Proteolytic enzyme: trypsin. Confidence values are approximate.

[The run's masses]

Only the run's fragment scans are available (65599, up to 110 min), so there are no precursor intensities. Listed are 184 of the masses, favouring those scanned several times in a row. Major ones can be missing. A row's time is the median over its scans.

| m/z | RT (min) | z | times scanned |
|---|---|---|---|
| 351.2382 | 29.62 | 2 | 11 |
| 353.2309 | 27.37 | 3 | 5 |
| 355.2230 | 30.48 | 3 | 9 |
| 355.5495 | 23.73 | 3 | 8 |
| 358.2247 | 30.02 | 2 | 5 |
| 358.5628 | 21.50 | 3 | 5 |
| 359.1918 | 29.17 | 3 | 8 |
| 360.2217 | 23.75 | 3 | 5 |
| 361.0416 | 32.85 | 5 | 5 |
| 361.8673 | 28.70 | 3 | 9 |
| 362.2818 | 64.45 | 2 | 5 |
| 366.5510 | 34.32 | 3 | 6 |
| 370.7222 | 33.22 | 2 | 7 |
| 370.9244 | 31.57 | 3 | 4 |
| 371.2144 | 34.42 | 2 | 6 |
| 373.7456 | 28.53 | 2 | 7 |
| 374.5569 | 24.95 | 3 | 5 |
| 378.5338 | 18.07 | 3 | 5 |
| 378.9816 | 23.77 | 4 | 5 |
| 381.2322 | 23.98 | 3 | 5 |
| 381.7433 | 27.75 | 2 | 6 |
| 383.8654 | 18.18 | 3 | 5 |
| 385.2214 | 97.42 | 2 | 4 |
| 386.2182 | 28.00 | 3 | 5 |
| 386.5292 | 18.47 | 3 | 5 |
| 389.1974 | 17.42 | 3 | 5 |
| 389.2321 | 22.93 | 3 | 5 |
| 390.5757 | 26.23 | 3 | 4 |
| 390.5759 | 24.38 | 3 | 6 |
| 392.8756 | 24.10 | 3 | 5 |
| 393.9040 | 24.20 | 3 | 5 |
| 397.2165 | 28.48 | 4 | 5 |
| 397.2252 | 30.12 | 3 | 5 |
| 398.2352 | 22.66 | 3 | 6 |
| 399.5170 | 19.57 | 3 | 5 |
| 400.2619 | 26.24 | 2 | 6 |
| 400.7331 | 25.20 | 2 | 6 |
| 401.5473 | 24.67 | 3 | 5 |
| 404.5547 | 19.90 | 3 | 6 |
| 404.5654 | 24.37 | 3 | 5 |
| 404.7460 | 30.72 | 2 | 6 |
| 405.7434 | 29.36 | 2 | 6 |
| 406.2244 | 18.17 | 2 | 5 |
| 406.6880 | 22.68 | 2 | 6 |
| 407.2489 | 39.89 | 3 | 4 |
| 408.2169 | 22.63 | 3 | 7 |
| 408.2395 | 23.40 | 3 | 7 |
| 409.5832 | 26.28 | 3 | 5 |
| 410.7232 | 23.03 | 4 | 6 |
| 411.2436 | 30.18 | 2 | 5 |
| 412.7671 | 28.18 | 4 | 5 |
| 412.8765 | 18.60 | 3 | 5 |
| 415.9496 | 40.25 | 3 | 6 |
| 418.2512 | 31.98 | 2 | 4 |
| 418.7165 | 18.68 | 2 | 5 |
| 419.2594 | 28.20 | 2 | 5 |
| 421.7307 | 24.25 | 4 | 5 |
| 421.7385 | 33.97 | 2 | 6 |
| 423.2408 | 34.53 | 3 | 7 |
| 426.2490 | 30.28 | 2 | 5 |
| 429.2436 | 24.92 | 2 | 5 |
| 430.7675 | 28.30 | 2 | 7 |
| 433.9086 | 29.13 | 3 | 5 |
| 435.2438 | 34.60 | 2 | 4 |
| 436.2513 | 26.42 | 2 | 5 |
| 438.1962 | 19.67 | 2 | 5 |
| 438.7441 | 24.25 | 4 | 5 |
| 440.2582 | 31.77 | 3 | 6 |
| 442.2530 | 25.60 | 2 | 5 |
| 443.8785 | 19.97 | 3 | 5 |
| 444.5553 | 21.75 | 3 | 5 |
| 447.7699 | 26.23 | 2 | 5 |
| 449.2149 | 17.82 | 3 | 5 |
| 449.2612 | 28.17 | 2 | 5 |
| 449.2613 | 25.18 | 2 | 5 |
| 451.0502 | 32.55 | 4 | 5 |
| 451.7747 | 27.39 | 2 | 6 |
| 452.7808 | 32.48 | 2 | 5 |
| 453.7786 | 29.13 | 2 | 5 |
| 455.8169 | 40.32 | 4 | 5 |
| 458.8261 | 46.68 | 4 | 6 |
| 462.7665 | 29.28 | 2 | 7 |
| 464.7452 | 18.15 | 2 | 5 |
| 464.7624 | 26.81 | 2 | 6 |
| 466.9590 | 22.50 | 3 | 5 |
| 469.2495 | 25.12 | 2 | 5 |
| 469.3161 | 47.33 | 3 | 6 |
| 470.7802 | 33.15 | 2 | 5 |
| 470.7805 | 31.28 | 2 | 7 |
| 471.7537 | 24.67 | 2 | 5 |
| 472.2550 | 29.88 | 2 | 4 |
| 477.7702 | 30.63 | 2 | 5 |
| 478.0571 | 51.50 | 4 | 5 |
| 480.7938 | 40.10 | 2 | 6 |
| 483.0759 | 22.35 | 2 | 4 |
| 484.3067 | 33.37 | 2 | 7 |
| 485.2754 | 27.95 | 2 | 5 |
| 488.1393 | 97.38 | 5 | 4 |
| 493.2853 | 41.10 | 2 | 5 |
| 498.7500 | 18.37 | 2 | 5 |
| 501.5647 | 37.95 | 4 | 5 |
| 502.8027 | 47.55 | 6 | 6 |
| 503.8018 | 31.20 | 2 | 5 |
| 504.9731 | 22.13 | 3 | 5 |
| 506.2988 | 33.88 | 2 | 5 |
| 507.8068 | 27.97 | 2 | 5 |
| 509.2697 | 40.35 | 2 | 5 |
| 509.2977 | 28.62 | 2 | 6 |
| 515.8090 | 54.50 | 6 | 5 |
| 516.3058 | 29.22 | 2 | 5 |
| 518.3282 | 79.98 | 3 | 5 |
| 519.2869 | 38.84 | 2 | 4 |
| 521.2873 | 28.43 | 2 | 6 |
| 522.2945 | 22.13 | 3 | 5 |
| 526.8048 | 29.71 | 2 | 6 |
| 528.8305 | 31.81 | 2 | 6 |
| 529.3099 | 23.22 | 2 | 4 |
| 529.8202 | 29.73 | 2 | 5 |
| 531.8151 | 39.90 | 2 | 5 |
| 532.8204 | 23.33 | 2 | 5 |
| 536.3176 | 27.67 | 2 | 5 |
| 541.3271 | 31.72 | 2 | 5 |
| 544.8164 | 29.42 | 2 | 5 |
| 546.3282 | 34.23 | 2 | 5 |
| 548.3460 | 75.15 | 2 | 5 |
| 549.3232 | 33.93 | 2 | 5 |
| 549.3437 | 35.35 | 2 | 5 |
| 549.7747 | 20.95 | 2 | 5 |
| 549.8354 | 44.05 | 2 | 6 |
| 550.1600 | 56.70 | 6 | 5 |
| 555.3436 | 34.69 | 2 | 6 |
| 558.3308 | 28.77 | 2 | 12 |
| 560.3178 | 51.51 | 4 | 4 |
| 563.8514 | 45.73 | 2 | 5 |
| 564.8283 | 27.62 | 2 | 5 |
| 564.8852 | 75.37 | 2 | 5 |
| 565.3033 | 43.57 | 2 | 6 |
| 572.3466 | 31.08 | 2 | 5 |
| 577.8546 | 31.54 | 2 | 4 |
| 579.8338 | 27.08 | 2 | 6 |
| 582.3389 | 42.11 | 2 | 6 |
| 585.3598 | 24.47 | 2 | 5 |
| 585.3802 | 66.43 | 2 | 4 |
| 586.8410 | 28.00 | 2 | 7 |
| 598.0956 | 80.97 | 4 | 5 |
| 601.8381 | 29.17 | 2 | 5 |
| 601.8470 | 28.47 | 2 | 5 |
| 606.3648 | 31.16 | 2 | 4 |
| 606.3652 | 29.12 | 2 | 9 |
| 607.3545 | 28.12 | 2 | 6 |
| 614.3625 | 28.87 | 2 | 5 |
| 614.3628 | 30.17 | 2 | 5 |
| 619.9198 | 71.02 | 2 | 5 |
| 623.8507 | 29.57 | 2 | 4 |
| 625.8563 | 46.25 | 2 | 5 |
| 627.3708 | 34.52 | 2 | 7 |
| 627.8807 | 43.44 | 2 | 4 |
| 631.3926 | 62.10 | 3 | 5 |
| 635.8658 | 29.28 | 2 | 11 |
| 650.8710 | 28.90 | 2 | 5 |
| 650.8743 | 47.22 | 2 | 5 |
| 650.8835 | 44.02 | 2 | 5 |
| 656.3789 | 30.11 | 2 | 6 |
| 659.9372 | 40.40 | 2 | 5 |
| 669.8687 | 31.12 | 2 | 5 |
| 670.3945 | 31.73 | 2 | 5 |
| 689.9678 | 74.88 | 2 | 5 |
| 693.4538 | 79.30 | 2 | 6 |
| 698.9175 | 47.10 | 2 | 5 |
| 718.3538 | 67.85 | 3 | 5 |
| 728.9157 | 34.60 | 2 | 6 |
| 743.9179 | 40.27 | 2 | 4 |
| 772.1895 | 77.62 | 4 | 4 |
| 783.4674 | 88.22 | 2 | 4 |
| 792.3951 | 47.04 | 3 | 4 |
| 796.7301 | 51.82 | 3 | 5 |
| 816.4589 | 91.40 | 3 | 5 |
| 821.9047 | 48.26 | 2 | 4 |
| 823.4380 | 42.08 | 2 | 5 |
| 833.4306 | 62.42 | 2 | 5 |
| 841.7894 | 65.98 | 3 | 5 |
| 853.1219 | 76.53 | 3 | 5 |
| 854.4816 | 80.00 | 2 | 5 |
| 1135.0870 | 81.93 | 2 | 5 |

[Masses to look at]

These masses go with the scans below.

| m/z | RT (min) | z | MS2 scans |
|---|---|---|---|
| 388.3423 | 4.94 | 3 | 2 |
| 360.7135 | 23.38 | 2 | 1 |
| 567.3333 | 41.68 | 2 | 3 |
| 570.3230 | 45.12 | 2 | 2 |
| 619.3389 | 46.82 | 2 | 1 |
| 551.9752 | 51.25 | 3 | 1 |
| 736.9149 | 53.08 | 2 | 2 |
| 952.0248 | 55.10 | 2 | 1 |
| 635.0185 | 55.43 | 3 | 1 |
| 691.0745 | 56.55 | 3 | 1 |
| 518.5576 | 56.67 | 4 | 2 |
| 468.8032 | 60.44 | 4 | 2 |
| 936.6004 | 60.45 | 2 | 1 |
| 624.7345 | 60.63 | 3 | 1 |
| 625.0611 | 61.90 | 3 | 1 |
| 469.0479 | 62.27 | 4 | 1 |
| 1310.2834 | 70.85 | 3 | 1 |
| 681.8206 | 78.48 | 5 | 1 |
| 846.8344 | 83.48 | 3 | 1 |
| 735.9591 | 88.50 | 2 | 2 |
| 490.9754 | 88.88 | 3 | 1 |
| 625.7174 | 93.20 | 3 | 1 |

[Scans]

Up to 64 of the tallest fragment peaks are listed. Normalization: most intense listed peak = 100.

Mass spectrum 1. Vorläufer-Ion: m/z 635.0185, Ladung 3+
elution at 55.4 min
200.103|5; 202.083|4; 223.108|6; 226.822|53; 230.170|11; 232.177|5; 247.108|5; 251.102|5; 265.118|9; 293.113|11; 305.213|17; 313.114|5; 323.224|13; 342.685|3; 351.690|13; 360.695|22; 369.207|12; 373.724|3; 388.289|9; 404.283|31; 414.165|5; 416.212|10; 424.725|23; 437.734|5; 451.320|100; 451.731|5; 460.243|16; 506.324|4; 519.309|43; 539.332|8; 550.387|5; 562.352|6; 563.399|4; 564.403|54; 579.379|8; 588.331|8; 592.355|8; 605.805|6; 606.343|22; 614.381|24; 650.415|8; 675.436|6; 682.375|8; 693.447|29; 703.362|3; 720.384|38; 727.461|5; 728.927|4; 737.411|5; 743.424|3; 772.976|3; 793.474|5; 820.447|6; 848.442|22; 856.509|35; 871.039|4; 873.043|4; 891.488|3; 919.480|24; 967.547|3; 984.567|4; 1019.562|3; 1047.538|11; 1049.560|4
Sequences that fit:
* (tmtpro)-VDSNQAQYELK(tmtpro) 0.99
Assignments:
200.10: QA internal
202.08: SN internal
265.12: YE-CO internal
293.11: YE internal
305.21: intact tag
404.28: b1+
451.32: y1+
519.31: b2+
564.40: y2+
588.33: b3-H2O+
606.34: b3+
675.44: y3-H2O+
693.45: y3+
703.36: b4-NH3+
720.38: b4+
820.45: a5+
848.44: b5+
856.51: y4+
891.49: a6+
919.48: b6+
967.55: y5-NH3+
984.57: y5+
1047.54: b7+

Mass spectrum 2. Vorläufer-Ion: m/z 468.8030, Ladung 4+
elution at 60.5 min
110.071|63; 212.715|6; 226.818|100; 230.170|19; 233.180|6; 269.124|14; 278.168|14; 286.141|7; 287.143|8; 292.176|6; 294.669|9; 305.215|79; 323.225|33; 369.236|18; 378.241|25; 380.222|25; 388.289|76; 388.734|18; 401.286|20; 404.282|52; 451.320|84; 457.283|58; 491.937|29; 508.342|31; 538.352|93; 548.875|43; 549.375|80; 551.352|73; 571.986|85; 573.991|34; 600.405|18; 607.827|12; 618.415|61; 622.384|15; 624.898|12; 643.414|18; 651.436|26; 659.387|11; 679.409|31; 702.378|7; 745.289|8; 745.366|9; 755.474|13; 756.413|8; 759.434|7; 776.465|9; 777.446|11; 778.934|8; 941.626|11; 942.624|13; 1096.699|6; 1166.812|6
Sequences that fit:
* (tmtpro)-VFIK(tmtpro)PGNGK(tmtpro) 0.99
Assignments:
269.12: PGN internal
305.22: intact tag
380.22: y5-NH3++
388.73: y5++
404.28: b1+
451.32: y1+
508.34: y2+
548.88: b4++
551.35: b2+
622.38: y3+
679.41: y4+
759.43: y5-NH3+
776.47: y5+

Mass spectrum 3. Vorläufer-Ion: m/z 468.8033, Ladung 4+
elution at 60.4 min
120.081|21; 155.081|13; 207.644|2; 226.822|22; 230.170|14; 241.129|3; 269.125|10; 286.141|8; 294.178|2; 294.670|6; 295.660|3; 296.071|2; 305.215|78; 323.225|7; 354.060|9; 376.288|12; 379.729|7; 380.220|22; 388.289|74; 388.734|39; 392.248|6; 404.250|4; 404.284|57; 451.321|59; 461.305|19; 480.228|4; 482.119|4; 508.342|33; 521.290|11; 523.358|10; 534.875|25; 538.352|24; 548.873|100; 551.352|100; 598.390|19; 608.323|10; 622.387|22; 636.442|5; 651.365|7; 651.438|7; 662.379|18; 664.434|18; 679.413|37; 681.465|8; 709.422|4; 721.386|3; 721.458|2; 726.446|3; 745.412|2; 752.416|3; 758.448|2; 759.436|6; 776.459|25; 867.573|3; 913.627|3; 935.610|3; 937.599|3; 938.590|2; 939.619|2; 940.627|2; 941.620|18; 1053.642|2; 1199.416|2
Same precursor as scan 2 and at about the same time. Recurring here: that scan's b2+, b4++, y1+, y2+, y3+, y4+, y5+ and y5++.
Sequences that fit:
* (tmtpro)-VFIK(tmtpro)PGNGK(tmtpro) 0.99
Assignments:
120.08: Imm-F
155.08: PG internal
269.13: PGN internal
305.22: intact tag
376.29: a1+
380.22: y5-NH3++
388.73: y5++
404.28: b1+
451.32: y1+
508.34: y2+
523.36: a2+
548.87: b4++
551.35: b2+
622.39: y3+
636.44: a3+
662.38: y4-NH3+
664.43: b3+
679.41: y4+
726.45: y8-NH3++
759.44: y5-NH3+
776.46: y5+

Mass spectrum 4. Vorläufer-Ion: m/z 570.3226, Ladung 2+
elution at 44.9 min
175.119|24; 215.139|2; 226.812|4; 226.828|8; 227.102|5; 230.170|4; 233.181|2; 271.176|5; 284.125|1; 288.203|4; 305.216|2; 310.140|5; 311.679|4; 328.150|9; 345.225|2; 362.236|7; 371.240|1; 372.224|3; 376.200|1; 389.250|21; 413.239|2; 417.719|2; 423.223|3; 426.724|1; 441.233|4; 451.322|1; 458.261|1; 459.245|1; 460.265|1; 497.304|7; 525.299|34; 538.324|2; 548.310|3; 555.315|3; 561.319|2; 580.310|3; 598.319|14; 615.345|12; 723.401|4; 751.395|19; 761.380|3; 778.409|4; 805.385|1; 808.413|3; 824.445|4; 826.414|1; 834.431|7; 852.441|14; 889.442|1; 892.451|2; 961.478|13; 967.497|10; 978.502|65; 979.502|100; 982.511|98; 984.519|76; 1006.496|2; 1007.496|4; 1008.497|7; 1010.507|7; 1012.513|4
Sequences that fit:
* (tmtpro)-GYPETLR 0.98
Assignments:
175.12: y1+
271.18: y2-NH3+
288.20: y2+
305.22: intact tag
310.14: PET-H2O internal
328.15: PET internal
362.24: b1+
371.24: y3-H2O+
372.22: y3-NH3+
389.25: y3+
441.23: PETL internal
497.30: a2+
525.30: b2+
561.32: parent-H2O++
598.32: y5-NH3+
615.35: y5+
723.40: a4+
751.40: b4+
761.38: y6-NH3+
778.41: y6+
824.45: a5+
834.43: b5-H2O+
852.44: b5+

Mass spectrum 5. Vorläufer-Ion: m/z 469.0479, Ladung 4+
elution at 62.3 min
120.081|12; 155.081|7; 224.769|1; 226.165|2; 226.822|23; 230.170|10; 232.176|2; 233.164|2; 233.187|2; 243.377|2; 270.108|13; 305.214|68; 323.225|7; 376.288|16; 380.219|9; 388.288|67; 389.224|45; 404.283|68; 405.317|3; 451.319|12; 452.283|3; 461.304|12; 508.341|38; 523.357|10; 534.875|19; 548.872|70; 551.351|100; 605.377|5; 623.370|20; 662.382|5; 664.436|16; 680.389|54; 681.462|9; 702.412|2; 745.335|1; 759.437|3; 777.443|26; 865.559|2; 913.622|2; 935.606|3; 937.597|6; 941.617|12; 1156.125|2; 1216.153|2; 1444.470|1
Relative to scan 3, the neutral mass is about 0.98 Da heavier. The peaks in common include that scan's b1+, b2+, b3+, b4++, y1+ and y2+. Moved by the same mass, divided by the ion's charge: scan 3's y3+ to 623.37, y4+ to 680.39, y5+ to 777.44, y5++ to 389.22.
Sequences that fit:
* (tmtpro)-VFIK(tmtpro)PGN(deam)GK(tmtpro) 0.99
Assignments:
120.08: Imm-F
155.08: PG internal
226.17: y1++
270.11: PGN(deam) internal
305.21: intact tag
376.29: a1+
389.22: y5++
404.28: b1+
451.32: y1+
508.34: y2+
523.36: a2+
548.87: b4++
551.35: b2+
605.38: y6++
623.37: y3+
662.38: y4-H2O+
664.44: b3+
680.39: y4+
702.41: K(tmtpro)PGN(deam) internal
777.44: y5+

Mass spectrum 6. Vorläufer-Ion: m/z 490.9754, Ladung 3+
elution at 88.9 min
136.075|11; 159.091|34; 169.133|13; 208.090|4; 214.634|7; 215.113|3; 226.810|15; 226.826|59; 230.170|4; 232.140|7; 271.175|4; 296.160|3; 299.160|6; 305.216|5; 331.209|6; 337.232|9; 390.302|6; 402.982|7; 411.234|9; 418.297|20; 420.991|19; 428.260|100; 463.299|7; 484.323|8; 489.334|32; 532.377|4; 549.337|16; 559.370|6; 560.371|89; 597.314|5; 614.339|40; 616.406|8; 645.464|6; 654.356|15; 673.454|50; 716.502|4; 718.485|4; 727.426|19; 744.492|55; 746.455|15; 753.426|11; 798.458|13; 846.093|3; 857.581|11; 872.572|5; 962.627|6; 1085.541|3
Sequences that fit:
* (tmtpro)-IAAIALWPVGR 0.99
Assignments:
159.09: Imm-W
214.63: y4++
215.11: y2-NH3+
232.14: y2+
299.16: y5-NH3++
305.22: intact tag
331.21: y3+
390.30: a1+
411.23: y4-NH3+
418.30: b1+
428.26: y4+
489.33: b2+
532.38: a3+
560.37: b3+
597.31: y5-NH3+
614.34: y5+
645.46: a4+
673.45: b4+
716.50: a5+
727.43: y6+
744.49: b5+
798.46: y7+
857.58: b6+

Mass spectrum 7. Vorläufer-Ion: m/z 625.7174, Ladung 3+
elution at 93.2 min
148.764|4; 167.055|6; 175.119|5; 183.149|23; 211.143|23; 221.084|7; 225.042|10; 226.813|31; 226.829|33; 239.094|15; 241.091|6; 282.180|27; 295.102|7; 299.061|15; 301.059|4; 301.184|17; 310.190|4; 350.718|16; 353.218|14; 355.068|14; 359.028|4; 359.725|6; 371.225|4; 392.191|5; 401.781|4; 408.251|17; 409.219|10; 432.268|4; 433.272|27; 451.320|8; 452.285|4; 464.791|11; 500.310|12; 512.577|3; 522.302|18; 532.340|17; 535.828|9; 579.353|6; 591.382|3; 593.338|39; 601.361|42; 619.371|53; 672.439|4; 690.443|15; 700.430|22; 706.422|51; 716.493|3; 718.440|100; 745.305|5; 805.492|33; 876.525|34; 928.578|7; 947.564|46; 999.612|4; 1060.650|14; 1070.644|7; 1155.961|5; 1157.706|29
Sequences that fit:
* (tmtpro)-QVSVPLAAVLAIYAR 0.99
Assignments:
175.12: y1+
183.15: PL-CO internal
211.14: PL internal
282.18: PLA internal
353.22: PLAA internal
392.19: y3-NH3+
409.22: y3+
433.27: b1+
452.29: PLAAV internal
522.30: y4+
532.34: b2+
579.35: y11++
591.38: a3+
593.34: y5+
601.36: b3-H2O+
619.37: b3+
690.44: a4+
700.43: b4-H2O+
706.42: y6+
718.44: b4+
805.49: y7+
876.53: y8+
928.58: b6+
947.56: y9+
999.61: b7+
1060.65: y10+
1070.64: b8+
1157.71: y11+

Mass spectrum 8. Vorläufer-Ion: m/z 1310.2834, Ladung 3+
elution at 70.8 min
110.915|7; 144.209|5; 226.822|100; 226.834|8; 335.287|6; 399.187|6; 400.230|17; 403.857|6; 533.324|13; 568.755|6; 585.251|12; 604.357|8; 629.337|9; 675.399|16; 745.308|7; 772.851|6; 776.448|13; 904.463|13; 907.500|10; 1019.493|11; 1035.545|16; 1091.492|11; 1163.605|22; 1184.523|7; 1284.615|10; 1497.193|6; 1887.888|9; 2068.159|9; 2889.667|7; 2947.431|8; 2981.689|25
Sequences that fit:
* (tmtpro)-LDAATMQQPVSDADIQSYYDQHQDQFTQPQR 0.45
* (tmtpro)-LDAATMQQPVSDADLQSYYDQHQDQFTQPQR 0.45
Assignments (best match):
399.19: PVSD internal
400.23: y3+
533.32: b2+
585.25: PVSDAD internal
604.36: b3+
629.34: y5+
675.40: b4+
776.45: b5+
904.46: y7+
1019.49: y8+
1035.55: b7+
1091.49: y17++
1163.61: b8+
1184.52: y19++
1284.62: y10+

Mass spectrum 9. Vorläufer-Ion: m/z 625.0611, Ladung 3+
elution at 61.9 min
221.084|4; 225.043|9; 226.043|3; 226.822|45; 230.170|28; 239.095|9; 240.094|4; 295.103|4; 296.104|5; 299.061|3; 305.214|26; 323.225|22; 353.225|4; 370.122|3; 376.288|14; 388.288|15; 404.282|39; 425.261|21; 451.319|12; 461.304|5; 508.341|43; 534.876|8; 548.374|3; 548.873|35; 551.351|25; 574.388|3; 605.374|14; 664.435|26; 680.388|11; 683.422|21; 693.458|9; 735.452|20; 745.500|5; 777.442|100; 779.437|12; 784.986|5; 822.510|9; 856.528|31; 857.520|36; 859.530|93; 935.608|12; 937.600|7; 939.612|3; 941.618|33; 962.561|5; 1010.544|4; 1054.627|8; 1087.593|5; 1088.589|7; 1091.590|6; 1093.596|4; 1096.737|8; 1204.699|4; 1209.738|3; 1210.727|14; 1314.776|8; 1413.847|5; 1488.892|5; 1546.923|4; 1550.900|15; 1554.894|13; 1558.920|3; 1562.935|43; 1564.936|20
Same neutral mass as scan 5, at another charge and at about the same time. The peaks in common include that scan's b2+, b3+, b4++, y1+, y2+, y4+, y5+ and y6++.
Sequences that fit:
* (tmtpro)-VFIK(tmtpro)PGN(deam)GK(tmtpro) 0.98
Assignments:
305.21: intact tag
376.29: a1+
404.28: b1+
451.32: y1+
508.34: y2+
548.87: b4++
551.35: b2+
605.37: y6++
664.44: b3+
680.39: y4+
683.42: b7++
693.46: FIK(tmtpro) internal
735.45: y8++
777.44: y5+
1096.74: b4+
1209.74: y6+

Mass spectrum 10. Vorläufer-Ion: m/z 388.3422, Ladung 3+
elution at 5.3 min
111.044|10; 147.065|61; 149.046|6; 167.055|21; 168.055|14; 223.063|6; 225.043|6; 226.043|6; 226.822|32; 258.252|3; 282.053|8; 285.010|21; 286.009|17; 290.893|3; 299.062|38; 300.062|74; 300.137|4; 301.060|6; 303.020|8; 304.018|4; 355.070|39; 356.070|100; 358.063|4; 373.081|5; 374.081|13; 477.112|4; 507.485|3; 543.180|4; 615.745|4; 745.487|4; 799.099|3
Sequences that fit: no reliable match

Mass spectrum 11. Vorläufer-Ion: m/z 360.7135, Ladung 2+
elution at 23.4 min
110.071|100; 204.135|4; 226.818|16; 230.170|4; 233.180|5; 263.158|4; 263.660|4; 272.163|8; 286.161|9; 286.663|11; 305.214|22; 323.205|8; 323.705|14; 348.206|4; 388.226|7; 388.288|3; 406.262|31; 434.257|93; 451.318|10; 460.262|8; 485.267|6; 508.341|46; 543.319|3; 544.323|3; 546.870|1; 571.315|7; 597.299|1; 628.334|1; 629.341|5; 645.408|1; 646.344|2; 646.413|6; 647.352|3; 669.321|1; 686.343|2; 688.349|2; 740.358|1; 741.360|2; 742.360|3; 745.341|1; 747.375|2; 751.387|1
Sequences that fit: unassigned

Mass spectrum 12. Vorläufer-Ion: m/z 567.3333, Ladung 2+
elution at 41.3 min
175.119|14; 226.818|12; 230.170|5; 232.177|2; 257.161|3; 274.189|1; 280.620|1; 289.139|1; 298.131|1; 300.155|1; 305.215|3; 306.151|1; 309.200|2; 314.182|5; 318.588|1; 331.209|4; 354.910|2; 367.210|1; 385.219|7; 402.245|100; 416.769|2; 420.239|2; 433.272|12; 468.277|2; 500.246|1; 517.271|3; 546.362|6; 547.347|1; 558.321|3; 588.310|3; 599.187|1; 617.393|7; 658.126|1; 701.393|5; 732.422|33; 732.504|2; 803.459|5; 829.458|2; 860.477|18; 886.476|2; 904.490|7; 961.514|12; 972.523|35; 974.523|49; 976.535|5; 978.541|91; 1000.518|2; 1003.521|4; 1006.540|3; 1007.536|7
Sequences that fit:
* (tmtpro)-QLADAGVR 0.99
Assignments:
175.12: y1+
257.16: y2-NH3+
274.19: y2+
300.16: LAD internal
305.22: intact tag
314.18: y3-NH3+
331.21: y3+
385.22: y4-NH3+
402.25: y4+
433.27: b1+
500.25: y5-NH3+
517.27: y5+
546.36: b2+
588.31: y6+
617.39: b3+
701.39: y7+
732.42: b4+
803.46: b5+
860.48: b6+

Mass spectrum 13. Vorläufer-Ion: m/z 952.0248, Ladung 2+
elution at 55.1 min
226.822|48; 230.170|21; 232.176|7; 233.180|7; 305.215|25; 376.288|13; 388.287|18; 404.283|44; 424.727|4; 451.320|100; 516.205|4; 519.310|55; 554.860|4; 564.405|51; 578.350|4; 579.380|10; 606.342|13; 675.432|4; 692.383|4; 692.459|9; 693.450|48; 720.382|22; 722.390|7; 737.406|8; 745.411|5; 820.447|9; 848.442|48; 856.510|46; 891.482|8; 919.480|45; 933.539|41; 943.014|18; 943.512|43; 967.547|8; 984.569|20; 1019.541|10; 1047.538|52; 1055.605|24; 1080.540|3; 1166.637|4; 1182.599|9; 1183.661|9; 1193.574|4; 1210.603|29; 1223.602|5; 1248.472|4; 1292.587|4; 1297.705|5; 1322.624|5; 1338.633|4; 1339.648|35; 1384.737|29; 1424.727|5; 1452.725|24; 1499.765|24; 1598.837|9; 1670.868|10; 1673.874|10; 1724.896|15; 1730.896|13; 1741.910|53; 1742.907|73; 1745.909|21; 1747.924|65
The same neutral mass as scan 1, in a different charge state and at about the same time. Shared peaks include scan 1's b5+, b6+, b7+, y1+, y2+, y3+, y4+ and y5+.
Sequences that fit:
* (tmtpro)-VDSNQAQYELK(tmtpro) 0.99
Assignments:
305.22: intact tag
376.29: a1+
404.28: b1+
451.32: y1+
519.31: b2+
564.41: y2+
578.35: a3+
606.34: b3+
675.43: y3-H2O+
693.45: y3+
720.38: b4+
820.45: a5+
848.44: b5+
856.51: y4+
891.48: a6+
919.48: b6+
943.01: parent-H2O++
943.51: parent-NH3++
967.55: y5-NH3+
984.57: y5+
1019.54: a7+
1047.54: b7+
1055.61: y6+
1166.64: y7-NH3+
1182.60: a8+
1183.66: y7+
1193.57: b8-NH3+
1210.60: b8+
1297.71: y8+
1322.62: b9-NH3+
1339.65: b9+
1384.74: y9+
1424.73: a10+
1452.73: b10+
1499.77: y10+

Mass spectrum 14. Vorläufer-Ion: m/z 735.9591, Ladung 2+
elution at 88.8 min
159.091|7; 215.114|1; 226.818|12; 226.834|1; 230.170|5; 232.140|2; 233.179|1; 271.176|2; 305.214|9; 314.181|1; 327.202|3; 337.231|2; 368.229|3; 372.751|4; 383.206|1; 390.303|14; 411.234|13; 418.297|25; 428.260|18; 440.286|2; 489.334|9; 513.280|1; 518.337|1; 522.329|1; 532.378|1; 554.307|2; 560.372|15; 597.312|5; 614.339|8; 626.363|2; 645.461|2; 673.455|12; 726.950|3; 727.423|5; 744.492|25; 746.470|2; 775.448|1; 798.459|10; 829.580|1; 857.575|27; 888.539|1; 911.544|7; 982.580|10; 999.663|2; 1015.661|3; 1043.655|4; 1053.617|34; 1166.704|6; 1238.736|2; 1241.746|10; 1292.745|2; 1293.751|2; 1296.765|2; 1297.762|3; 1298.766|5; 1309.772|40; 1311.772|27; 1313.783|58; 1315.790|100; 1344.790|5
The same neutral mass as scan 6, in a different charge state and at about the same time. The peaks in common include scan 6's b4+, b5+, b6+, y2+, y4+, y5+, y6+ and y7+.
Sequences that fit:
* (tmtpro)-IAAIALWPVGR 0.99
Assignments:
159.09: Imm-W
215.11: y2-NH3+
232.14: y2+
305.21: intact tag
314.18: y3-NH3+
327.20: AAIA internal
383.21: WPV internal
390.30: a1+
411.23: y4-NH3+
418.30: b1+
428.26: y4+
489.33: b2+
532.38: a3+
560.37: b3+
597.31: y5-NH3+
614.34: y5+
645.46: a4+
673.46: b4+
726.95: parent-H2O++
727.42: y6+
744.49: b5+
798.46: y7+
829.58: a6+
857.58: b6+
911.54: y8+
982.58: y9+
1015.66: a7+
1043.66: b7+
1053.62: y10+

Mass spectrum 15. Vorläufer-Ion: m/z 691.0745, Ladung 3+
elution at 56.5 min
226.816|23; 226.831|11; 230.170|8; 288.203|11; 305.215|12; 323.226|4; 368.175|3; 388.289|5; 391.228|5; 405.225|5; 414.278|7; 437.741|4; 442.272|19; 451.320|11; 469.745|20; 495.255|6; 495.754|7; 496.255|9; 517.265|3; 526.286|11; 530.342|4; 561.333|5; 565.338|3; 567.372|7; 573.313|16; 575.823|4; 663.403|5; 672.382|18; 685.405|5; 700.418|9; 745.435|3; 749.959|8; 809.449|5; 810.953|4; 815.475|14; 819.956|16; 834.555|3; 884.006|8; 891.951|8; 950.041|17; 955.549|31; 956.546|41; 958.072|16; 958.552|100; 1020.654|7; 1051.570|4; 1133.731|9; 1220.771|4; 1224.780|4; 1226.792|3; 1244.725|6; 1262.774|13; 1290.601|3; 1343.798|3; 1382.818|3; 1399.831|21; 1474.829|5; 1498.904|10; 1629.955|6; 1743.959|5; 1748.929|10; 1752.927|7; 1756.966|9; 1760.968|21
Sequences that fit:
* (tmtpro)-HMVHELVSNLRK(tmtpro) 0.99
Assignments:
305.22: intact tag
368.18: MVH internal
405.23: b4++
414.28: a1+
442.27: b1+
451.32: y1+
469.75: b5++
526.29: b6++
567.37: y7++
573.31: b2+
575.82: b7++
672.38: b3+
685.41: parent-NH3+++
700.42: y9++
749.96: y10++
809.45: b4+
810.95: b11++
815.48: y11++
834.56: y4+
1020.65: y6+
1051.57: b6+
1133.73: y7+
1262.77: y8+
1382.82: y9-NH3+
1399.83: y9+
1498.90: y10+
1629.96: y11+

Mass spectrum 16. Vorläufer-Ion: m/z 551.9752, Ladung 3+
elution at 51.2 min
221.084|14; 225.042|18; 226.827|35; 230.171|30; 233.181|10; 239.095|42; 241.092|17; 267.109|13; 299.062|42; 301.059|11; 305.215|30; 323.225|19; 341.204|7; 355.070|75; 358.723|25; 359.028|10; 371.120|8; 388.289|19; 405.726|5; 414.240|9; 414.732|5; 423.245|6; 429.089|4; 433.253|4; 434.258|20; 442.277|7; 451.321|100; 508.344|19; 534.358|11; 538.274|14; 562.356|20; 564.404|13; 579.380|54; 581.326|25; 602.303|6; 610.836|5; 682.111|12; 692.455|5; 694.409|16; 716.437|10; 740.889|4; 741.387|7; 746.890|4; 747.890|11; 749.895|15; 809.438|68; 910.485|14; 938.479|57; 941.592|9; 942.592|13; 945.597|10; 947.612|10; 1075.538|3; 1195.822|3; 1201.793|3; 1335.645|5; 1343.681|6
Sequences that fit:
* (tmtpro)-EFLDEHQK(tmtpro) 0.99
Assignments:
267.11: EH internal
305.22: intact tag
358.72: y3++
414.24: y4-H2O++
414.73: y4-NH3++
423.25: y4++
434.26: b1+
451.32: y1+
538.27: b6++
562.36: y2-NH3+
579.38: y2+
581.33: b2+
602.30: b7++
610.84: y7++
694.41: b3+
716.44: y3+
809.44: b4+
910.49: a5+
938.48: b5+
1075.54: b6+

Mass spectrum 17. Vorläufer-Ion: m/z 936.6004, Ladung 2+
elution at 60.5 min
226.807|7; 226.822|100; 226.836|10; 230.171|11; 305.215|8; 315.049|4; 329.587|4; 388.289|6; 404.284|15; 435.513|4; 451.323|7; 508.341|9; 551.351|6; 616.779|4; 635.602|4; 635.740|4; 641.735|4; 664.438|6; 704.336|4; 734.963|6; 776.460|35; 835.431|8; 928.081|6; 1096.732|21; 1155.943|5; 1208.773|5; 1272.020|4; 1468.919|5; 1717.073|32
The same neutral mass as scan 3, at another charge and at about the same time. Recurring here: scan 3's b1+, b2+, b3+, y1+, y2+ and y5+.
Sequences that fit:
* (tmtpro)-VFIK(tmtpro)PGNGK(tmtpro) 0.99
Assignments:
305.22: intact tag
404.28: b1+
451.32: y1+
508.34: y2+
551.35: b2+
664.44: b3+
734.96: y8++
776.46: y5+
928.08: parent-NH3++
1096.73: b4+
1208.77: y6+
1468.92: y8+

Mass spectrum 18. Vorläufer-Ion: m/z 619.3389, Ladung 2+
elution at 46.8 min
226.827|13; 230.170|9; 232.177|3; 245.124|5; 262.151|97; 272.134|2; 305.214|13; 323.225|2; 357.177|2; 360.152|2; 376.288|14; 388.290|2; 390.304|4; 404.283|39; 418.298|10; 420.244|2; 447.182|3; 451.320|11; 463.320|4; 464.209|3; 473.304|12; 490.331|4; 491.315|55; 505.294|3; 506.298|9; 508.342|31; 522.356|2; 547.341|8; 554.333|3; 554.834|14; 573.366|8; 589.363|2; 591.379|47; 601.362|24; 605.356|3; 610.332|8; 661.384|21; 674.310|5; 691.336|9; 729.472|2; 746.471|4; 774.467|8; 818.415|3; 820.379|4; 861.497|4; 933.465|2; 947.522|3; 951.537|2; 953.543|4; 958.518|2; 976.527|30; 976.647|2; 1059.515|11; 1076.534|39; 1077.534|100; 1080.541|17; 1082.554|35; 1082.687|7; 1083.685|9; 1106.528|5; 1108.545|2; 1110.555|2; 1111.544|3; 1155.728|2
Sequences that fit:
* (tmtpro)-LENISDSR 0.99
Assignments:
245.12: y2-NH3+
262.15: y2+
305.21: intact tag
357.18: ENI internal
360.15: y3-NH3+
390.30: a1+
418.30: b1+
447.18: y4-NH3+
464.21: y4+
547.34: b2+
610.33: parent-H2O++
661.38: b3+
674.31: y6-NH3+
691.34: y6+
746.47: a4+
774.47: b4+
820.38: y7+
861.50: b5+
958.52: b6-H2O+
976.53: b6+

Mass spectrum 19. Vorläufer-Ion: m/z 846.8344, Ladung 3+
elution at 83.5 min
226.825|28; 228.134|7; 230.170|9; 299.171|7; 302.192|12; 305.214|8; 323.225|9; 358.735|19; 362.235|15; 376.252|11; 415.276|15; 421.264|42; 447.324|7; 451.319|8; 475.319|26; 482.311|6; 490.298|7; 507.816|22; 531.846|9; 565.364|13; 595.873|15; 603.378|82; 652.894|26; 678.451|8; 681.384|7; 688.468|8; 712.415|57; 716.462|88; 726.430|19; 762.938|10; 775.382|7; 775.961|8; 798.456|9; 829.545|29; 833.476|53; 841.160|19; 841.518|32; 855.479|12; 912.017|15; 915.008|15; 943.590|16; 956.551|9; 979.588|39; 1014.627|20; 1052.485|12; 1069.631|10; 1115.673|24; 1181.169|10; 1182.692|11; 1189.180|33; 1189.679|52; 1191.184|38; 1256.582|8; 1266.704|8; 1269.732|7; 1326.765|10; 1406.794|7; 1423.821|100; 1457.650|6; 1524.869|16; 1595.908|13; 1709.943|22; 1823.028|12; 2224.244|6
Sequences that fit:
* (tmtpro)-GIQIINATPGSLLDAYK(tmtpro)R 0.99
Assignments:
228.13: IN internal
299.17: INA internal
305.21: intact tag
362.24: b1+
421.26: y4++
447.32: a2+
475.32: b2+
603.38: b3+
688.47: a4+
712.42: y10++
716.46: b4+
726.43: y17+++
762.94: y11++
798.46: y12++
829.55: b5+
841.16: parent-NH3+++
841.52: y4+
855.48: y13++
912.02: y14++
943.59: b6+
956.55: y5+
1014.63: b7+
1069.63: y6+
1115.67: b8+
1182.69: b17++
1326.77: y9+
1406.79: y10-NH3+
1423.82: y10+
1524.87: y11+
1595.91: y12+
1709.94: y13+
1823.03: y14+

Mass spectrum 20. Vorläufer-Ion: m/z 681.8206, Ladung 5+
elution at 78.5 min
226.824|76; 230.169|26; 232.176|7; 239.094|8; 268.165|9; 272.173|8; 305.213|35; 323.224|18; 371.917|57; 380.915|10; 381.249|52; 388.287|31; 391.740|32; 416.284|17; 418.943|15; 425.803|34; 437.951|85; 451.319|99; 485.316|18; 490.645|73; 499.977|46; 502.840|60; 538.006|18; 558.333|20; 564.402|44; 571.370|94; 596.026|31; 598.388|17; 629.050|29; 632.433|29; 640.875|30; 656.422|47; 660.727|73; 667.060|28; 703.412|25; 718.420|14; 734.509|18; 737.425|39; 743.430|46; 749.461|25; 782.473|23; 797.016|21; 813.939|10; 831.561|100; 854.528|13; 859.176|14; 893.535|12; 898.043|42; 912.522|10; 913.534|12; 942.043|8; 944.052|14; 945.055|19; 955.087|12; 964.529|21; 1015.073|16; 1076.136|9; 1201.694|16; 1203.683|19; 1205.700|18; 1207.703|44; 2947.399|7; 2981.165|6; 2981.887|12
Sequences that fit:
* (tmtpro)-LK(tmtpro)PGHLGWISDTDIK(tmtpro)PGIIK(tmtpro) 0.99
Assignments:
268.17: PGI internal
305.21: intact tag
381.25: b5+++
416.28: y5++
418.94: b6+++
425.80: b2++
437.95: b7+++
451.32: y1+
499.98: b8+++
502.84: b4++
564.40: y2+
571.37: b5++
632.43: y6++
656.42: b7++
734.51: y4+
749.46: b8++
797.02: y9++
831.56: y5+
854.53: y10++
898.04: y11++
1015.07: b13++
1076.14: y14++

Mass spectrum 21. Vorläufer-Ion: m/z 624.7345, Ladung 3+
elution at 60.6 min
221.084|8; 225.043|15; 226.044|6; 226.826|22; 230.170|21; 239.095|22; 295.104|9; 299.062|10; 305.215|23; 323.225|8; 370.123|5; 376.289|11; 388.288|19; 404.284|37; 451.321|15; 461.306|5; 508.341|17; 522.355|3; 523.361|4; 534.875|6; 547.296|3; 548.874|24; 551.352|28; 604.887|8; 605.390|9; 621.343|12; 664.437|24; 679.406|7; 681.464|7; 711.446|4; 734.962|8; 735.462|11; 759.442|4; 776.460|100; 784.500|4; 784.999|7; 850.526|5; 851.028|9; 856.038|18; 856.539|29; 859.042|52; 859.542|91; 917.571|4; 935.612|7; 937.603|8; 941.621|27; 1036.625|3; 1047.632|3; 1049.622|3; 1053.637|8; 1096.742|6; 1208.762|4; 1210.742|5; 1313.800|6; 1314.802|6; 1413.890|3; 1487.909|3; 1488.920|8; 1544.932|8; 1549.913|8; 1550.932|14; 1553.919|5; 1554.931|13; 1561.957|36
The same neutral mass as scan 2, at another charge and at about the same time. Shared peaks include that scan's b1+, b2+, b4++, y1+, y2+, y4+ and y5+.
Sequences that fit:
* (tmtpro)-VFIK(tmtpro)PGNGK(tmtpro) 0.99
Assignments:
305.22: intact tag
376.29: a1+
404.28: b1+
451.32: y1+
508.34: y2+
523.36: a2+
548.87: b4++
551.35: b2+
604.89: y6++
605.39: y6++ M+1
664.44: b3+
679.41: y4+
711.45: b8++
734.96: y8++
735.46: y8++ M+1
776.46: y5+
1096.74: b4+
1208.76: y6+

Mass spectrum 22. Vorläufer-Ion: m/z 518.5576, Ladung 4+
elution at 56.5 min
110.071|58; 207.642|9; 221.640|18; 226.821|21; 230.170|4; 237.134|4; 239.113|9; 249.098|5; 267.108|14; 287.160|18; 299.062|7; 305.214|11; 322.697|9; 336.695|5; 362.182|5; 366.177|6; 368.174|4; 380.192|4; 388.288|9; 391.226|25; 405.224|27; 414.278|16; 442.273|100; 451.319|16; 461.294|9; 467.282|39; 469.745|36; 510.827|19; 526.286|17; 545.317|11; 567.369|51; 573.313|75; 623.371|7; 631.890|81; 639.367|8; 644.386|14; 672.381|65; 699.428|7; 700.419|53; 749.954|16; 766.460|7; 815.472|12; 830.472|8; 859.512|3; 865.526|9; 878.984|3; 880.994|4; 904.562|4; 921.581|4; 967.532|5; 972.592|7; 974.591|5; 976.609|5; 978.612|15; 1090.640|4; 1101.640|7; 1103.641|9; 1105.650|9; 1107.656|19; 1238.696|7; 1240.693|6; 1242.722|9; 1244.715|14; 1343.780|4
Same neutral mass as scan 15, at another charge and at about the same time. Shared peaks include scan 15's b4++, b5++, b6++, y1+, y7++, y9++, y10++ and y11++.
Sequences that fit:
* (tmtpro)-HMVHELVSNLRK(tmtpro) 0.99
Assignments:
110.07: Imm-H
221.64: b1++
237.13: VH internal
239.11: HE-CO internal
249.10: HE-H2O internal
267.11: HE internal
287.16: b2++
305.21: intact tag
336.70: b3++
362.18: HEL-H2O internal
366.18: VHE internal
368.17: MVH internal
380.19: HEL internal
405.22: b4++
414.28: a1+
442.27: b1+
451.32: y1+
461.29: y5++
467.28: y9+++
469.75: b5++
510.83: y6++
526.29: b6++
545.32: a2+
567.37: y7++
573.31: b2+
623.37: y8-NH3++
631.89: y8++
644.39: a3+
672.38: b3+
700.42: y9++
749.95: y10++
815.47: y11++
921.58: y5+

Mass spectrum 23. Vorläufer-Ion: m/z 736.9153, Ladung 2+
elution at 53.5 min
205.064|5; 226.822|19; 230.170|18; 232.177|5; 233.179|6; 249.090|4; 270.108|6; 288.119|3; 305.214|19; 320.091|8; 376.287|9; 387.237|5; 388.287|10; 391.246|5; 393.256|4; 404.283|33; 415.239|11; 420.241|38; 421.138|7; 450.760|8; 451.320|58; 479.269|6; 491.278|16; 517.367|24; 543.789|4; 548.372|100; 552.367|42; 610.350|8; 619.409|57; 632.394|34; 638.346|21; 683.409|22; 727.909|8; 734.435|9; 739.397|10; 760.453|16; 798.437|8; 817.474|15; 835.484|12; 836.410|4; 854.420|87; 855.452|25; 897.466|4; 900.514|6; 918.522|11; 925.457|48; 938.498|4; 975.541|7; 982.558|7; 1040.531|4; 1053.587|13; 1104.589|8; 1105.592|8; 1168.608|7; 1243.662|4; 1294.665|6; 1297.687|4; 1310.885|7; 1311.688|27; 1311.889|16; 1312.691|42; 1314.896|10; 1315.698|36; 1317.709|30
Sequences that fit:
* (tmtpro)-DAFTDAPK(tmtpro) 0.99
Assignments:
270.11: TDA-H2O internal
288.12: TDA internal
305.21: intact tag
420.24: b1+
451.32: y1+
491.28: b2+
548.37: y2+
610.35: a3+
619.41: y3+
638.35: b3+
727.91: parent-H2O++
734.44: y4+
739.40: b4+
817.47: y5-H2O+
835.48: y5+
836.41: b5-H2O+
854.42: b5+
897.47: a6+
925.46: b6+
982.56: y6+
1053.59: y7+
Looks chimeric with: (tmtpro)-VIDQGTGETM(ox)GDMTK(tmtpro) [z=3] - b2+ 517.37, y2+ 552.37, b3+ 632.39, y3+ 683.41, b4+ 760.45, y4+ 798.44, y5+ 855.45, b6+ 918.52, b7+ 975.54, b8+ 1104.59

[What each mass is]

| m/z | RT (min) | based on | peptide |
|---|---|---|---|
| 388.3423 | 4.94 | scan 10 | unlabelled |
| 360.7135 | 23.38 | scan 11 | unlabelled |
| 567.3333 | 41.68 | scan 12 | (tmtpro)-QLADAGVR |
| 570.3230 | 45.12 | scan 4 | (tmtpro)-GYPETLR |
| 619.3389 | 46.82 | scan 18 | (tmtpro)-LENISDSR |
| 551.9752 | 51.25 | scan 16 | (tmtpro)-EFLDEHQK(tmtpro) |
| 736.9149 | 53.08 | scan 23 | (tmtpro)-DAFTDAPK(tmtpro) |
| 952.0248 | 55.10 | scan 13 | (tmtpro)-VDSNQAQYELK(tmtpro) |
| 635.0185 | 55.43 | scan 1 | (tmtpro)-VDSNQAQYELK(tmtpro) |
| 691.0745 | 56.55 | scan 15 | (tmtpro)-HMVHELVSNLRK(tmtpro) |
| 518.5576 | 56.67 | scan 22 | (tmtpro)-HMVHELVSNLRK(tmtpro) |
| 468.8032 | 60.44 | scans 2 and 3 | (tmtpro)-VFIK(tmtpro)PGNGK(tmtpro) |
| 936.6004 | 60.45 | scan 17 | (tmtpro)-VFIK(tmtpro)PGNGK(tmtpro) |
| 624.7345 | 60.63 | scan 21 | (tmtpro)-VFIK(tmtpro)PGNGK(tmtpro) |
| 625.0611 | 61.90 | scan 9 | (tmtpro)-VFIK(tmtpro)PGN(deam)GK(tmtpro) |
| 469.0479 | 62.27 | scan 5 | (tmtpro)-VFIK(tmtpro)PGN(deam)GK(tmtpro) |
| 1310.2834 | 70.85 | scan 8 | (tmtpro)-LDAATMQQPVSDADIQSYYDQHQDQFTQPQR (I or L uncertain) |
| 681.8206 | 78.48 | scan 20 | (tmtpro)-LK(tmtpro)PGHLGWISDTDIK(tmtpro)PGIIK(tmtpro) |
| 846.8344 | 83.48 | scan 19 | (tmtpro)-GIQIINATPGSLLDAYK(tmtpro)R |
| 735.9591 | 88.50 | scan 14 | (tmtpro)-IAAIALWPVGR |
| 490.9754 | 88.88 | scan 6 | (tmtpro)-IAAIALWPVGR |
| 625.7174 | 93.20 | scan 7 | (tmtpro)-QVSVPLAAVLAIYAR |